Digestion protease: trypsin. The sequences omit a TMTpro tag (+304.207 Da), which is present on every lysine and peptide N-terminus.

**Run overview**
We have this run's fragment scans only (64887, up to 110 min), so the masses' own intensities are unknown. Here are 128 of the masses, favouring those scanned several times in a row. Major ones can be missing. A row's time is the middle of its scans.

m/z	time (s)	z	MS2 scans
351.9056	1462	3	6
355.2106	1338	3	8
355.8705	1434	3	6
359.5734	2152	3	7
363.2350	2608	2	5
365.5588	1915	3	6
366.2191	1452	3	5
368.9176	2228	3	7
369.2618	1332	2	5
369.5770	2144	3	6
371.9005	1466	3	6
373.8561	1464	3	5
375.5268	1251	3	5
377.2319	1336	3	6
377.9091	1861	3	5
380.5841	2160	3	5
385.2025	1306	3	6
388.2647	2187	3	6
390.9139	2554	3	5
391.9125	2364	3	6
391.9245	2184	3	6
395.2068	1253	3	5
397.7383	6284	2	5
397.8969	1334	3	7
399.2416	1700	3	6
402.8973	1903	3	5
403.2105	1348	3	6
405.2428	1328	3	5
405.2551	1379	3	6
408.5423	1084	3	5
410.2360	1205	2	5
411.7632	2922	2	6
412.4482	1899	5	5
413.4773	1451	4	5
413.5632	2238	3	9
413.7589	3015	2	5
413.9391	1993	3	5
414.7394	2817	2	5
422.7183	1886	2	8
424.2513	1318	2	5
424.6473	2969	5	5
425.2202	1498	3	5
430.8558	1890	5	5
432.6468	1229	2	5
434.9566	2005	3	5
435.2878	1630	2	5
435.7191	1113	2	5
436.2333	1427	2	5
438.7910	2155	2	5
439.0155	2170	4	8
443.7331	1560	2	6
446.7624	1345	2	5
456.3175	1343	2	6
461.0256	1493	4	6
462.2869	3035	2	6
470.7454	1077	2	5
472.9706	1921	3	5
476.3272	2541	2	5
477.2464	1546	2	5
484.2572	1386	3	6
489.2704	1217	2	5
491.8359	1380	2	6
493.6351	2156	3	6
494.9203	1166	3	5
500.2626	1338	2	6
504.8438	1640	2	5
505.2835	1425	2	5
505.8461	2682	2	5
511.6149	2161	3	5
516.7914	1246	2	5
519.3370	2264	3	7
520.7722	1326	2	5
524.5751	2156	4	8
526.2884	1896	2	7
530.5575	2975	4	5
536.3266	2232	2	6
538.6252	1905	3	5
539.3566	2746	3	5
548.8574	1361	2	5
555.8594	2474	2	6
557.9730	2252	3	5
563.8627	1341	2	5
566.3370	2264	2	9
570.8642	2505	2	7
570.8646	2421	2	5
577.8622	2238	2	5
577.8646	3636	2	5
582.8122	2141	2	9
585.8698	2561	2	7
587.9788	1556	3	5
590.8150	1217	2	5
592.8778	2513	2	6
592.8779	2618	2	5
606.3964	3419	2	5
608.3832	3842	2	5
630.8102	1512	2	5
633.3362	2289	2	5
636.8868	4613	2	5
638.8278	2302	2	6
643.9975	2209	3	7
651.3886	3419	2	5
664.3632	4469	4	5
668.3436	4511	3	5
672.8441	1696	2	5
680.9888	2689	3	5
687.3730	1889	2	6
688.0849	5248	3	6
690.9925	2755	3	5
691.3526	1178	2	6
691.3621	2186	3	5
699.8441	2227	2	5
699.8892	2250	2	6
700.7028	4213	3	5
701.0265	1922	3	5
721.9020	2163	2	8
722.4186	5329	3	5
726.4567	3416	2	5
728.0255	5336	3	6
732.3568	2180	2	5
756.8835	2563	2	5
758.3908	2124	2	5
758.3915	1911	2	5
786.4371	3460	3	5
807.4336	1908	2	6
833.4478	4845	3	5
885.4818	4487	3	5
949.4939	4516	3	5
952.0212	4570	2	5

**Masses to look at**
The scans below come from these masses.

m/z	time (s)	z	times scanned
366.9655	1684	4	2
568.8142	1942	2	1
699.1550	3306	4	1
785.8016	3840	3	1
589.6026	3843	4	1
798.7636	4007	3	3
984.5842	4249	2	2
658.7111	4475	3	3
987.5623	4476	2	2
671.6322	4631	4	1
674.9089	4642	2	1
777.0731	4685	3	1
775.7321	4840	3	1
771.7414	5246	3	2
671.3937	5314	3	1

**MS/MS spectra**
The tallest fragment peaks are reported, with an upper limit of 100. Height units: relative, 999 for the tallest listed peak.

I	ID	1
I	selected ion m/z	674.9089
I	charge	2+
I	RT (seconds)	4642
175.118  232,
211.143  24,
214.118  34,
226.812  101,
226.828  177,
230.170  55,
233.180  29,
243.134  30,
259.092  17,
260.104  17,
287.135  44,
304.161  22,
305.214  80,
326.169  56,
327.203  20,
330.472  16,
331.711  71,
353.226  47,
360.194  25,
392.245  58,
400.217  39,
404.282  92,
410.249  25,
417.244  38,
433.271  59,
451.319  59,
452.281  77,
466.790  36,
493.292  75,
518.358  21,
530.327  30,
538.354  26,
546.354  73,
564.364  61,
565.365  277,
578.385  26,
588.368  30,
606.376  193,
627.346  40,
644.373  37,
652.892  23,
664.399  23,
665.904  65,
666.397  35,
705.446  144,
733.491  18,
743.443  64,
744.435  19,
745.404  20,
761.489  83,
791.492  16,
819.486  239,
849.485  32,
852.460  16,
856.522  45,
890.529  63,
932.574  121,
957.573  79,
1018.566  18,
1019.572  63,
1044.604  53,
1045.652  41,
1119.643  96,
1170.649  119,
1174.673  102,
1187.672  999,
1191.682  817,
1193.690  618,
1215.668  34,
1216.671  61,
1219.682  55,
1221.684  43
Explained peaks: 175.118 [y1], 287.135 [y2-NH3], 304.161 [y2], 305.214 [intact tag], 327.203 [internal IVN], 392.245 [b1], 400.217 [y3-NH3], 417.244 [y3], 493.292 [b2], 530.327 [y4], 578.385 [a3], 588.368 [b3-H2O], 606.376 [b3], 627.346 [y5-NH3], 644.373 [y5], 665.904 [p-H2O++], 666.397 [p-NH3++], 705.446 [b4], 743.443 [y6], 791.492 [a5], 819.486 [b5], 856.522 [y7], 932.574 [b6], 957.573 [y8], 1045.652 [b7]
Sequences that fit:
1. STIVNLLER [0.99]

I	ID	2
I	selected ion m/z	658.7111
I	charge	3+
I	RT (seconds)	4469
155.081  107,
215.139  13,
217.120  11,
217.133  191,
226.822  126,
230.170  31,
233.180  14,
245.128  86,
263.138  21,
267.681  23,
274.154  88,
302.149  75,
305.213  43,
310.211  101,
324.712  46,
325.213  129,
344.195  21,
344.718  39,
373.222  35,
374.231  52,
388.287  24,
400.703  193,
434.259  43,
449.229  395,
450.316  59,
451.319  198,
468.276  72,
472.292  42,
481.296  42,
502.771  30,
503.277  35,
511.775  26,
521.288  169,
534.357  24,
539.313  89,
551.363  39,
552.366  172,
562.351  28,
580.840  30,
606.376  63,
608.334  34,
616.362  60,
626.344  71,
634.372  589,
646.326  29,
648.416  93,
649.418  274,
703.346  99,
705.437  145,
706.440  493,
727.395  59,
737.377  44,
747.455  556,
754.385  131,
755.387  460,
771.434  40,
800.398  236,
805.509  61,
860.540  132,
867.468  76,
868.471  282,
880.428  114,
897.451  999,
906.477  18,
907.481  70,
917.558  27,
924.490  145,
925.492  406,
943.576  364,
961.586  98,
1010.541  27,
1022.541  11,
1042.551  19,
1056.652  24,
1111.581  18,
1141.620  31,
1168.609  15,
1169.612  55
Explained peaks: 267.681 [y2-H2O++], 302.149 [internal GPF], 305.213 [intact tag], 325.213 [y3++], 344.195 [internal PFV], 344.718 [y4-H2O++], 451.319 [y1], 468.276 [b1], 534.357 [y2-H2O], 539.313 [b2], 552.366 [y2], 608.334 [b3-H2O], 626.344 [b3], 649.418 [y3], 706.440 [y4], 727.395 [a4], 737.377 [b4-H2O], 755.387 [b4], 805.509 [y5], 868.471 [b5], 907.481 [b6-H2O], 925.492 [b6], 1022.541 [b7], 1141.620 [a8], 1169.612 [b8]
Sequences that fit:
1. YASEIGPFVGPTK [0.99]
Probable second peptide in the scan: ESILLTIPPGSQAGQR (3+), giving 521.288 [b2], 634.372 [b3], 646.326 [y6], 703.346 [y7], 747.455 [b4], 800.398 [y8], 860.540 [b5], 897.451 [y9], 961.586 [b6], 1010.541 [y10], 1111.581 [y11]

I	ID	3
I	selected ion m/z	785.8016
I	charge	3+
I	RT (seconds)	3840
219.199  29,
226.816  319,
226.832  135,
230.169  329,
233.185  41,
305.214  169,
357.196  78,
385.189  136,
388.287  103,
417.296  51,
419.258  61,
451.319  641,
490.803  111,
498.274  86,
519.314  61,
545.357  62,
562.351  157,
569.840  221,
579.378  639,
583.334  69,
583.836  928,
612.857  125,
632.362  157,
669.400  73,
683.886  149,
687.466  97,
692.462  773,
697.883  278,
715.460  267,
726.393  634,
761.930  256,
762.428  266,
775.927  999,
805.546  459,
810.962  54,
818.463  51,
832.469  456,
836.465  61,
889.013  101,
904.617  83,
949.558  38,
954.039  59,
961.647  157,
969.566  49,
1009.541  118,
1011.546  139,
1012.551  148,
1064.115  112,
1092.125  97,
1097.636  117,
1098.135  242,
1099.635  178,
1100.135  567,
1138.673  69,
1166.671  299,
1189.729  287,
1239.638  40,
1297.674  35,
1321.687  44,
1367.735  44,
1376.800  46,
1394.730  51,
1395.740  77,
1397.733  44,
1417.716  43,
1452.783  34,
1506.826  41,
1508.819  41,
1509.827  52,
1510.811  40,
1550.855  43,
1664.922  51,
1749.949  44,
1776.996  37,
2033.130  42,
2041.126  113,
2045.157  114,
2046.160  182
Explained peaks: 305.214 [intact tag], 385.189 [internal PMGV], 419.258 [b1], 451.319 [y1], 490.803 [b3++], 498.274 [internal PMGVI], 519.314 [b4++], 562.351 [y2-NH3], 579.378 [y2], 583.836 [b5++], 632.362 [b6++], 692.462 [y3], 697.883 [b7++], 726.393 [b8++], 775.927 [b9++], 805.546 [y4], 832.469 [b10++], 889.013 [b11++], 904.617 [y5], 1138.673 [a5], 1166.671 [b5], 1189.729 [y8], 1550.855 [b9]
Sequences that fit:
1. NKEGEPMGVIIQK [0.99]

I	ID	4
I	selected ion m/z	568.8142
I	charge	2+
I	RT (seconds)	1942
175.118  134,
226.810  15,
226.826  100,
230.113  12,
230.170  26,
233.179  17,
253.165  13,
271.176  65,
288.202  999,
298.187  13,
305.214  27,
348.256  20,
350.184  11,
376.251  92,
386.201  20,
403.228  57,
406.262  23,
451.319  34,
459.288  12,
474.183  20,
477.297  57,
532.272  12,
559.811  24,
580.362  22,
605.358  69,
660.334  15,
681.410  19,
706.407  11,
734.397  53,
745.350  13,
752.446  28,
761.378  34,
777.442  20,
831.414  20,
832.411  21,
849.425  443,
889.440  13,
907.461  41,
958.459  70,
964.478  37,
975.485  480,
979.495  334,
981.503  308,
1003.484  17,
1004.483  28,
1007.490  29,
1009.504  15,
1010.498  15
Explained peaks: 175.118 [y1], 230.113 [internal TQ], 271.176 [y2-NH3], 288.202 [y2], 305.214 [intact tag], 348.256 [a1], 376.251 [b1], 386.201 [y3-NH3], 403.228 [y3], 459.288 [b2-H2O], 474.183 [internal TQED], 477.297 [b2], 532.272 [y4], 559.811 [p-H2O++], 605.358 [b3], 660.334 [y5], 706.407 [a4], 734.397 [b4], 761.378 [y6], 831.414 [b5-H2O], 832.411 [b5-H2O iso1], 849.425 [b5]
Sequences that fit:
1. ATQEDLR [0.99]

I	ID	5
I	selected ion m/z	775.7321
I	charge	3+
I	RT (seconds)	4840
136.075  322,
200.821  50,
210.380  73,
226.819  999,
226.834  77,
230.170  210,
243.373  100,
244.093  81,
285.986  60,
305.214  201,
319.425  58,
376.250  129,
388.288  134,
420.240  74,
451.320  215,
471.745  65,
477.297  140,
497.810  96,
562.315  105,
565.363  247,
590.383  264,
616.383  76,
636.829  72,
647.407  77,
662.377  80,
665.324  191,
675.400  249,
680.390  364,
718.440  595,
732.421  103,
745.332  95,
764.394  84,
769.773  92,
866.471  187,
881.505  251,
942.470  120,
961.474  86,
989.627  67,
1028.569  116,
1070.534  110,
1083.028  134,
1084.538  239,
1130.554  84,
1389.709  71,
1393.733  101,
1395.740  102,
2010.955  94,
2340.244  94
Explained peaks: 136.075 [immonium Y], 305.214 [intact tag], 376.250 [b1], 451.320 [y1], 477.297 [b2], 565.363 [y2], 590.383 [b3], 662.377 [y3-H2O], 680.390 [y3], 718.440 [b4], 866.471 [y4], 881.505 [b5], 1028.569 [b6]
Sequences that fit:
1. ATIQYFNEGMWDNK [0.99]

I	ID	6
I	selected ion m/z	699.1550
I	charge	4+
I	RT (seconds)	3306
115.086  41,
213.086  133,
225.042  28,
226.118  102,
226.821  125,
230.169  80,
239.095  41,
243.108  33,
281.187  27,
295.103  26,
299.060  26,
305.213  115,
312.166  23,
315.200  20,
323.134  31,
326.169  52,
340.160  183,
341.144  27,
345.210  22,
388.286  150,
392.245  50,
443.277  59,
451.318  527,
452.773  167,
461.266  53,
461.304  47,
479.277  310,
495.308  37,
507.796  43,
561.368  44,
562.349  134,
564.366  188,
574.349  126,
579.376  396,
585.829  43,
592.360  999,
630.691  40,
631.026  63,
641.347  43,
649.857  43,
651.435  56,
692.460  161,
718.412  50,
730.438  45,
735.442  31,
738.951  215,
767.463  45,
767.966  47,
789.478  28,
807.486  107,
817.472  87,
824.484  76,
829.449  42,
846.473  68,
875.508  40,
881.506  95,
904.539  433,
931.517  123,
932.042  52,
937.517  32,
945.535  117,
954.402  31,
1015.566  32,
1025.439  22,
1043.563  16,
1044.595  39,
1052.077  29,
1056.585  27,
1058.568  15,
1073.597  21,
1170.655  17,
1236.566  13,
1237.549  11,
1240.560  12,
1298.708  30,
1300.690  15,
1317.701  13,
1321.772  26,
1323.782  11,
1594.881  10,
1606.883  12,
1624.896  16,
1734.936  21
Explained peaks: 213.086 [internal PD], 226.118 [internal PQ], 243.108 [internal QN], 305.213 [intact tag], 326.169 [internal PDI], 340.160 [internal PQN], 341.144 [internal QPD], 392.245 [b1], 451.318 [y1], 452.773 [y5++], 461.266 [b2-H2O], 479.277 [b2], 507.796 [y6-H2O++], 561.368 [y2-H2O], 562.349 [y2-NH3], 564.366 [a3], 574.349 [b3-H2O], 579.376 [y2], 592.360 [b3], 692.460 [y3], 718.412 [internal KGNN], 730.438 [b8-NH3++], 738.951 [b8++], 767.463 [b9++], 767.966 [b9++ iso1], 789.478 [y4-H2O], 807.486 [y4], 817.472 [b5], 824.484 [b10++], 875.508 [y10++], 881.506 [b11++], 904.539 [y5], 931.517 [b6], 932.042 [y11++], 945.535 [b12++], 1015.566 [y6-NH3], 1044.595 [b7], 1317.701 [y9]
Sequences that fit:
1. SSIPQNIKGNNQPDIQK [0.99]

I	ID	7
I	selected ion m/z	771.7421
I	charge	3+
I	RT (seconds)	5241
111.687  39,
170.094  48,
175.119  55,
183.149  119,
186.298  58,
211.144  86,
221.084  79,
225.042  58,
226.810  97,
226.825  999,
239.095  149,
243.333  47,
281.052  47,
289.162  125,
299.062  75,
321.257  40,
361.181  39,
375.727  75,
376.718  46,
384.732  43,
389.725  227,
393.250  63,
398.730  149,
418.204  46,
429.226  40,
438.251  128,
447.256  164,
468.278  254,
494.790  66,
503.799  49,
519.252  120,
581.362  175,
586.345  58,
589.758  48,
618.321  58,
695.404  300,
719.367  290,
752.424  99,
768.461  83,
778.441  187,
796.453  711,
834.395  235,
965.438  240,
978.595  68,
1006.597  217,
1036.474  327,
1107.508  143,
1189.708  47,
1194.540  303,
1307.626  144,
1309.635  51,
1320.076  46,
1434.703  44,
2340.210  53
Explained peaks: 175.119 [y1], 183.149 [internal PI-CO], 211.144 [internal PI], 289.162 [y2], 418.204 [y3], 468.278 [b1], 519.252 [y4], 581.362 [b2], 618.321 [y5], 695.404 [b3], 719.367 [y6], 768.461 [a4], 778.441 [b4-H2O], 796.453 [b4], 834.395 [y7], 965.438 [y8], 978.595 [a6], 1006.597 [b6], 1036.474 [y9], 1107.508 [y10], 1194.540 [y11], 1307.626 [y12]
Sequences that fit:
1. YLNTPIISAAMDTVTENR [0.99]

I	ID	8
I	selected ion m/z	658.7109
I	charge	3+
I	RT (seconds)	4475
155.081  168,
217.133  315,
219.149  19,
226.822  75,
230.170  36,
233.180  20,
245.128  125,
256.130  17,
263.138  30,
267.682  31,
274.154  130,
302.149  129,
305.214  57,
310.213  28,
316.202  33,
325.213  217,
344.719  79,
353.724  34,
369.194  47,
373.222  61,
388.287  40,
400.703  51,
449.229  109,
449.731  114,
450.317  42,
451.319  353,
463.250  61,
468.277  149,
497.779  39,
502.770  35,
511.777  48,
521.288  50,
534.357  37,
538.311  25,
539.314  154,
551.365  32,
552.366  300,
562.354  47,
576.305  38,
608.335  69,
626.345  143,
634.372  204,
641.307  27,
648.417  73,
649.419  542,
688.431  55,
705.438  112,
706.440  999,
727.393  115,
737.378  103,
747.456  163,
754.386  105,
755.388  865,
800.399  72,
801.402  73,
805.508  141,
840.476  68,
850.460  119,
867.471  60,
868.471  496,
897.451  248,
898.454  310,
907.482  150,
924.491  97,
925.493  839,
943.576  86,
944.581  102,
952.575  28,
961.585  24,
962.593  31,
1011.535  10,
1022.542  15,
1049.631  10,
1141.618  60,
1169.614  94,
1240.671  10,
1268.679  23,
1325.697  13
Same precursor as scan 2 and at about the same time. Recurring here: scan 2's b7, b8, y1, y2, y3, y3++, y4 and y5.
Explained peaks: 155.081 [internal GP], 217.133 [internal PF-CO], 245.128 [internal PF], 256.130 [internal GPT], 267.682 [y2-H2O++], 302.149 [internal GPF], 305.214 [intact tag], 325.213 [y3++], 344.719 [y4-H2O++], 353.724 [y4++], 451.319 [y1], 468.277 [b1], 534.357 [y2-H2O], 539.314 [b2], 552.366 [y2], 608.335 [b3-H2O], 626.345 [b3], 649.419 [y3], 688.431 [y4-H2O], 706.440 [y4], 727.393 [a4], 737.378 [b4-H2O], 755.388 [b4], 805.508 [y5], 840.476 [a5], 850.460 [b5-H2O], 868.471 [b5], 907.482 [b6-H2O], 925.493 [b6], 952.575 [y6], 1022.542 [b7], 1049.631 [y7], 1141.618 [a8], 1169.614 [b8], 1268.679 [b9], 1325.697 [b10]
Sequences that fit:
1. YASEIGPFVGPTK [0.99]
Probable second peptide in the scan: ESILLTIPPGSQAGQR (3+), giving 521.288 [b2], 634.372 [b3], 747.456 [b4], 800.399 [y8], 897.451 [y9], 961.585 [b6]

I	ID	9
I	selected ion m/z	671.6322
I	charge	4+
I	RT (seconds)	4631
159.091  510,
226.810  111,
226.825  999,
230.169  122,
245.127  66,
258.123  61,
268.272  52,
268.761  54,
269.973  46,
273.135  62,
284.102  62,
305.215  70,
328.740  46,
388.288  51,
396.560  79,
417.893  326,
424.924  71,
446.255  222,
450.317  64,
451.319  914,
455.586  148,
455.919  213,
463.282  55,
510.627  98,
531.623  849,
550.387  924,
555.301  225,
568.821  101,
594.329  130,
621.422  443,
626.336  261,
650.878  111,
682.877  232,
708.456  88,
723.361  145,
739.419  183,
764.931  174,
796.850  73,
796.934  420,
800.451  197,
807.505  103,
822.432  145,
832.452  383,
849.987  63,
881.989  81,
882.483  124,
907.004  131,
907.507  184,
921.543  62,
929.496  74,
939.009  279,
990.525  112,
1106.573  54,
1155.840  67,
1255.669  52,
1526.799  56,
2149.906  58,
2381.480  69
Explained peaks: 159.091 [immonium W], 258.123 [internal WA], 305.215 [intact tag], 417.893 [b5+++], 451.319 [y1], 455.586 [b6+++], 455.919 [b6+++ iso1], 531.623 [b8+++], 550.387 [y2], 555.301 [b9+++], 568.821 [b4++], 621.422 [y3], 626.336 [b5++], 682.877 [b6++], 739.419 [b7++], 796.934 [b8++], 807.505 [y4], 832.452 [b9++], 881.989 [b10++], 882.483 [b10++ iso1], 921.543 [y5], 939.009 [b11++]
Sequences that fit:
1. KM[Oxidation]HDDLIDAVNWAVK [0.99]
Probable second peptide in the scan: ASMEVPAPFAGTVK (3+), giving 463.282 [b2], 708.456 [y4], 723.361 [b4], 822.432 [b5], 990.525 [b7]

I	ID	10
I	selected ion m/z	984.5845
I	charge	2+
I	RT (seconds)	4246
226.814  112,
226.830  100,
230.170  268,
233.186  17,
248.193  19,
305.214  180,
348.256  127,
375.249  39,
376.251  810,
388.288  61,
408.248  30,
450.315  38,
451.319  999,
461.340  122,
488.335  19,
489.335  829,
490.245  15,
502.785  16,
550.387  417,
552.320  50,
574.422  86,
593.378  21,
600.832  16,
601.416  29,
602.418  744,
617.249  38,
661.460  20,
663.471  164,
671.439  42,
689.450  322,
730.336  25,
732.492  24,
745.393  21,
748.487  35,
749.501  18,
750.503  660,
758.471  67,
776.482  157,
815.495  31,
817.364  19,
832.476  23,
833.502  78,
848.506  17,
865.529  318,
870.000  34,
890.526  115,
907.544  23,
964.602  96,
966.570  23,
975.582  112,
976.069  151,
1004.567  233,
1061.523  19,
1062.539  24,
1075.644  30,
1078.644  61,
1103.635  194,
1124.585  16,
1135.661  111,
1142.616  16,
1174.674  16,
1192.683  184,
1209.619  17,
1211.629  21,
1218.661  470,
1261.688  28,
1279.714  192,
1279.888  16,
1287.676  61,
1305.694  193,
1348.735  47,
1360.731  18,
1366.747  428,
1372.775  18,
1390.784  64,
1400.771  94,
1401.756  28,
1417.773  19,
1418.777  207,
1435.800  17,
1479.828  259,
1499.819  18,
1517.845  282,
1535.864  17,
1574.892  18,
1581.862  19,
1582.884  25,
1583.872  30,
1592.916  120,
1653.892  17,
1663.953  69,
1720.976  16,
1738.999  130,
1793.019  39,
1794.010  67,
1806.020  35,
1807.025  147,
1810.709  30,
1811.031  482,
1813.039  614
Explained peaks: 305.214 [intact tag], 348.256 [a1], 376.251 [b1], 451.319 [y1], 461.340 [a2], 489.335 [b2], 550.387 [y2], 574.422 [a3], 602.418 [b3], 661.460 [a4], 663.471 [y3], 671.439 [b4-H2O], 689.450 [b4], 732.492 [y4-H2O], 748.487 [a5], 750.503 [y4], 758.471 [b5-H2O], 776.482 [b5], 815.495 [b6-H2O], 833.502 [b6], 848.506 [y5-NH3], 865.529 [y5], 890.526 [b7], 964.602 [y6], 975.582 [p-H2O++], 976.069 [p-NH3++], 1004.567 [b8], 1075.644 [a9], 1078.644 [y7], 1103.635 [b9], 1135.661 [y8], 1174.674 [y9-H2O], 1192.683 [y9], 1218.661 [b10], 1279.714 [y10], 1287.676 [b11-H2O], 1305.694 [b11], 1348.735 [y11-H2O], 1366.747 [y11], 1390.784 [a12], 1400.771 [b12-H2O], 1401.756 [b12-NH3], 1418.777 [b12], 1479.828 [y12], 1517.845 [b13], 1574.892 [y13-H2O], 1592.916 [y13]
Sequences that fit:
1. AIISSGGNVDSLVK [0.99]

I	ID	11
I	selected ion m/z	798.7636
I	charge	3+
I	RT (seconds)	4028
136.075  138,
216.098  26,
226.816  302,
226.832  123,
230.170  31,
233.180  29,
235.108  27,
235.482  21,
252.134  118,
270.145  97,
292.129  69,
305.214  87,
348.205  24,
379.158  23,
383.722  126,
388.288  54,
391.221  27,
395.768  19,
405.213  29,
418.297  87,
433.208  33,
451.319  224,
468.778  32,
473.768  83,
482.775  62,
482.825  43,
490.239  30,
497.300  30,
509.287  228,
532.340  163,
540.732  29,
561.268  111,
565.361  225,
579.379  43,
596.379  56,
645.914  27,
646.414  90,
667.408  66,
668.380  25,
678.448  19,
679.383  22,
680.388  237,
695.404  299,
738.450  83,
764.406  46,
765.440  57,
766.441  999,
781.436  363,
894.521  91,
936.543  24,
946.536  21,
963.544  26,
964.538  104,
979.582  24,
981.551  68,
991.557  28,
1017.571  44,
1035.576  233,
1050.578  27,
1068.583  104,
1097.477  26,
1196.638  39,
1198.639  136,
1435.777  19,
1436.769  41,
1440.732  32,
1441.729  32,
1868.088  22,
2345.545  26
Explained peaks: 136.075 [immonium Y], 216.098 [internal QS], 235.108 [internal YA], 252.134 [internal APT-H2O], 270.145 [internal APT], 292.129 [internal YQ], 305.214 [intact tag], 379.158 [internal YQS], 391.221 [y4++], 418.297 [b1], 433.208 [internal YAPT], 451.319 [y1], 532.340 [b2], 561.268 [internal PTAYQ], 565.361 [y2], 667.408 [a3], 680.388 [y3], 695.404 [b3], 738.450 [a4], 764.406 [y4-NH3], 766.441 [b4], 781.436 [y4], 894.521 [y5], 936.543 [a6], 946.536 [b6-H2O], 963.544 [y6-H2O], 964.538 [b6], 981.551 [y6], 1017.571 [b7-H2O], 1035.576 [b7], 1050.578 [y7-H2O], 1068.583 [y7], 1196.638 [y8], 1198.639 [b8]
Sequences that fit:
1. LNYAPTAYQSSLTDNK [0.99]

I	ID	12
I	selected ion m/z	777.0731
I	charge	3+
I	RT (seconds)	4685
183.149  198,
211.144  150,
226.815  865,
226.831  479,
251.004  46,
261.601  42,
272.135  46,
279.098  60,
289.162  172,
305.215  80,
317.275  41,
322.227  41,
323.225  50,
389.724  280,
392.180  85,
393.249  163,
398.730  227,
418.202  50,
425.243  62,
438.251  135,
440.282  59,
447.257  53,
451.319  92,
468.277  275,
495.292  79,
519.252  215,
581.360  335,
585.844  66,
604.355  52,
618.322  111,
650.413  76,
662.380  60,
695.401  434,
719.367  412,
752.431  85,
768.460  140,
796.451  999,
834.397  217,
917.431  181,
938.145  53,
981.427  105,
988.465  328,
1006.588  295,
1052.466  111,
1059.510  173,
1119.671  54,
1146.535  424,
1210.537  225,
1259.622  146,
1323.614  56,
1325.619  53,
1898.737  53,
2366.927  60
Compared with scan 7, this peptide measures about 15.99 Da heavier. The peaks in common include that scan's b4, b6, y2, y3, y4, y5, y6 and y7. Shifted by that mass: scan 7's y8 to 981.427, y9 to 1052.466, y11 to 1210.537, y12 to 1323.614.
Explained peaks: 183.149 [internal PI-CO], 211.144 [internal PI], 272.135 [y2-NH3], 289.162 [y2], 305.215 [intact tag], 418.202 [y3], 440.282 [a1], 468.277 [b1], 519.252 [y4], 581.360 [b2], 618.322 [y5], 695.401 [b3], 719.367 [y6], 768.460 [a4], 796.451 [b4], 834.397 [y7], 917.431 [y8-CH4SO], 981.427 [y8], 988.465 [y9-CH4SO], 1006.588 [b6], 1052.466 [y9], 1059.510 [y10-CH4SO], 1119.671 [b7], 1146.535 [y11-CH4SO], 1210.537 [y11], 1259.622 [y12-CH4SO], 1323.614 [y12]
Sequences that fit:
1. YLNTPIISAAM[Oxidation]DTVTENR [0.99]

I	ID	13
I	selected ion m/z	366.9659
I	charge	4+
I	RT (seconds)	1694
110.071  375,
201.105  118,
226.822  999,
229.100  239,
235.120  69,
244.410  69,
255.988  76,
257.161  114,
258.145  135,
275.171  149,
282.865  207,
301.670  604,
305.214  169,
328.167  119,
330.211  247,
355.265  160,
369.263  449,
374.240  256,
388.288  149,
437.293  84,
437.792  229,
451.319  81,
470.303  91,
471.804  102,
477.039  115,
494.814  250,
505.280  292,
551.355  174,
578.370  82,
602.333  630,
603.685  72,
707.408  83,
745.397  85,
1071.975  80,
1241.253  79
Explained peaks: -
Sequences that fit: no reliable match

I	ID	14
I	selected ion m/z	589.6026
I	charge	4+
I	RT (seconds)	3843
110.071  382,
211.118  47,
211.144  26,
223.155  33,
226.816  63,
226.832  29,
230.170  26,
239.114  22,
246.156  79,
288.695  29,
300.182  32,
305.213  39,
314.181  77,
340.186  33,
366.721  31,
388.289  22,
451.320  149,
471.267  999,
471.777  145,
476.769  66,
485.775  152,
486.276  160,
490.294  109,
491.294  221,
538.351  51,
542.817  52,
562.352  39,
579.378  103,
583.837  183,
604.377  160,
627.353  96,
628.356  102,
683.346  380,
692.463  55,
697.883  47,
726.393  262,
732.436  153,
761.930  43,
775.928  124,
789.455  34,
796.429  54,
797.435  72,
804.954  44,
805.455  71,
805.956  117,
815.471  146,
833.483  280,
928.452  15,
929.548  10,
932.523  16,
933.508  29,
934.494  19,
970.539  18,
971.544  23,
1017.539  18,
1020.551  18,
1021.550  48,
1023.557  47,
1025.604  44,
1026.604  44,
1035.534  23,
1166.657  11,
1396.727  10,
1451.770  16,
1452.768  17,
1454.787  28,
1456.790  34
The same neutral mass as scan 3, at another charge and at about the same time. Shared peaks include that scan's b5, b5++, b7++, b8++, b9++, y1, y2 and y3.
Explained peaks: 305.213 [intact tag], 451.320 [y1], 562.352 [y2-NH3], 579.378 [y2], 583.837 [b5++], 692.463 [y3], 697.883 [b7++], 726.393 [b8++], 775.928 [b9++], 1166.657 [b5], 1451.770 [b8], 1452.768 [b8 iso1]
Sequences that fit:
1. NKEGEPMGVIIQK [0.99]

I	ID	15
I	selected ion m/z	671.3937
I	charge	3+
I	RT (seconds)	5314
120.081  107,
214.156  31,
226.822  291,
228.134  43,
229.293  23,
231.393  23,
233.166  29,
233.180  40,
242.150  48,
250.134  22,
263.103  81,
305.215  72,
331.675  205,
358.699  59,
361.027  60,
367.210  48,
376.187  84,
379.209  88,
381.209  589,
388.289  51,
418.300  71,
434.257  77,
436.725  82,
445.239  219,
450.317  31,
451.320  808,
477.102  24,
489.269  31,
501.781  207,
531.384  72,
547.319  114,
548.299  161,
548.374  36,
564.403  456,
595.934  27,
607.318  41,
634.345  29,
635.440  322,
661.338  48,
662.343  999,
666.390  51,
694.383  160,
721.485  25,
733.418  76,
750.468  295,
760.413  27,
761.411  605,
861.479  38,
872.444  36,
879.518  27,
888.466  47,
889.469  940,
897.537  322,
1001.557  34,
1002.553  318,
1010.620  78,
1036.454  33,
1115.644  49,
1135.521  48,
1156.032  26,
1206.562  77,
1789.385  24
Explained peaks: 120.081 [immonium F], 214.156 [internal QI-CO], 228.134 [internal VQ], 242.150 [internal QI], 263.103 [internal FD], 305.215 [intact tag], 376.187 [internal IFD], 434.257 [b1], 451.320 [y1], 489.269 [internal IIFD], 548.299 [b2], 564.403 [y2], 634.345 [a3], 635.440 [y3], 662.343 [b3], 733.418 [a4], 750.468 [y4], 761.411 [b4], 861.479 [a5], 872.444 [b5-NH3], 879.518 [y5-H2O], 889.469 [b5], 897.537 [y5], 1002.553 [b6], 1010.620 [y6], 1115.644 [b7]
Sequences that fit:
1. ENNVQIIFDALK [0.99]

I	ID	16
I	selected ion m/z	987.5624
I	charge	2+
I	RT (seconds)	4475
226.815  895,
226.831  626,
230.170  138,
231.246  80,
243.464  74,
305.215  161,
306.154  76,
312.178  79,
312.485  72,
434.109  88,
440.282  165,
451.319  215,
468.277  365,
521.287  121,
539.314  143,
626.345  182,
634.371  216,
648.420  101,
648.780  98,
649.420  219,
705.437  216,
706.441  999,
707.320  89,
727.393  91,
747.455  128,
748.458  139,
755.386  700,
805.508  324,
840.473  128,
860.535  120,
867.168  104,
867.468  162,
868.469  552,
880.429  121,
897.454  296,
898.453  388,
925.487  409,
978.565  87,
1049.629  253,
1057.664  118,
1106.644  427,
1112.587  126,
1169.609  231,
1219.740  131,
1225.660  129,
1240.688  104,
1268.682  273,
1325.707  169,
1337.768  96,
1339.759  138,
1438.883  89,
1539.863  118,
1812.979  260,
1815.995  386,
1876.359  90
The same neutral mass as scan 8, in a different charge state and at about the same time. The peaks in common include that scan's b8, b9, b10, y1, y3, y4, y5 and y7.
Explained peaks: 305.215 [intact tag], 440.282 [a1], 451.319 [y1], 468.277 [b1], 539.314 [b2], 626.345 [b3], 649.420 [y3], 706.441 [y4], 727.393 [a4], 755.386 [b4], 805.508 [y5], 840.473 [a5], 868.469 [b5], 925.487 [b6], 1049.629 [y7], 1106.644 [y8], 1169.609 [b8], 1219.740 [y9], 1240.688 [a9], 1268.682 [b9], 1325.707 [b10]
Sequences that fit:
1. YASEIGPFVGPTK [0.99]
Probable second peptide in the scan: ESILLTIPPGSQAGQR (2+), giving 521.287 [b2], 634.371 [b3], 747.455 [b4], 860.535 [b5], 897.454 [y9]

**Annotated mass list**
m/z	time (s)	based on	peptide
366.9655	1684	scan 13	unknown
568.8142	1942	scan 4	ATQEDLR
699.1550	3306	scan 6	SSIPQNIKGNNQPDIQK
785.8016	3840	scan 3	NKEGEPMGVIIQK
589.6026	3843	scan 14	NKEGEPMGVIIQK
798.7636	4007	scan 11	LNYAPTAYQSSLTDNK
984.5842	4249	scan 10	AIISSGGNVDSLVK
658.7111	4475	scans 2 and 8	YASEIGPFVGPTK
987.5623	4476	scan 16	YASEIGPFVGPTK
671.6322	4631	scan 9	KM[Oxidation]HDDLIDAVNWAVK
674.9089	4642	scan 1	STIVNLLER
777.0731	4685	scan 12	YLNTPIISAAM[Oxidation]DTVTENR
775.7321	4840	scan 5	ATIQYFNEGMWDNK
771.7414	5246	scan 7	YLNTPIISAAMDTVTENR
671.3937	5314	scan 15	ENNVQIIFDALK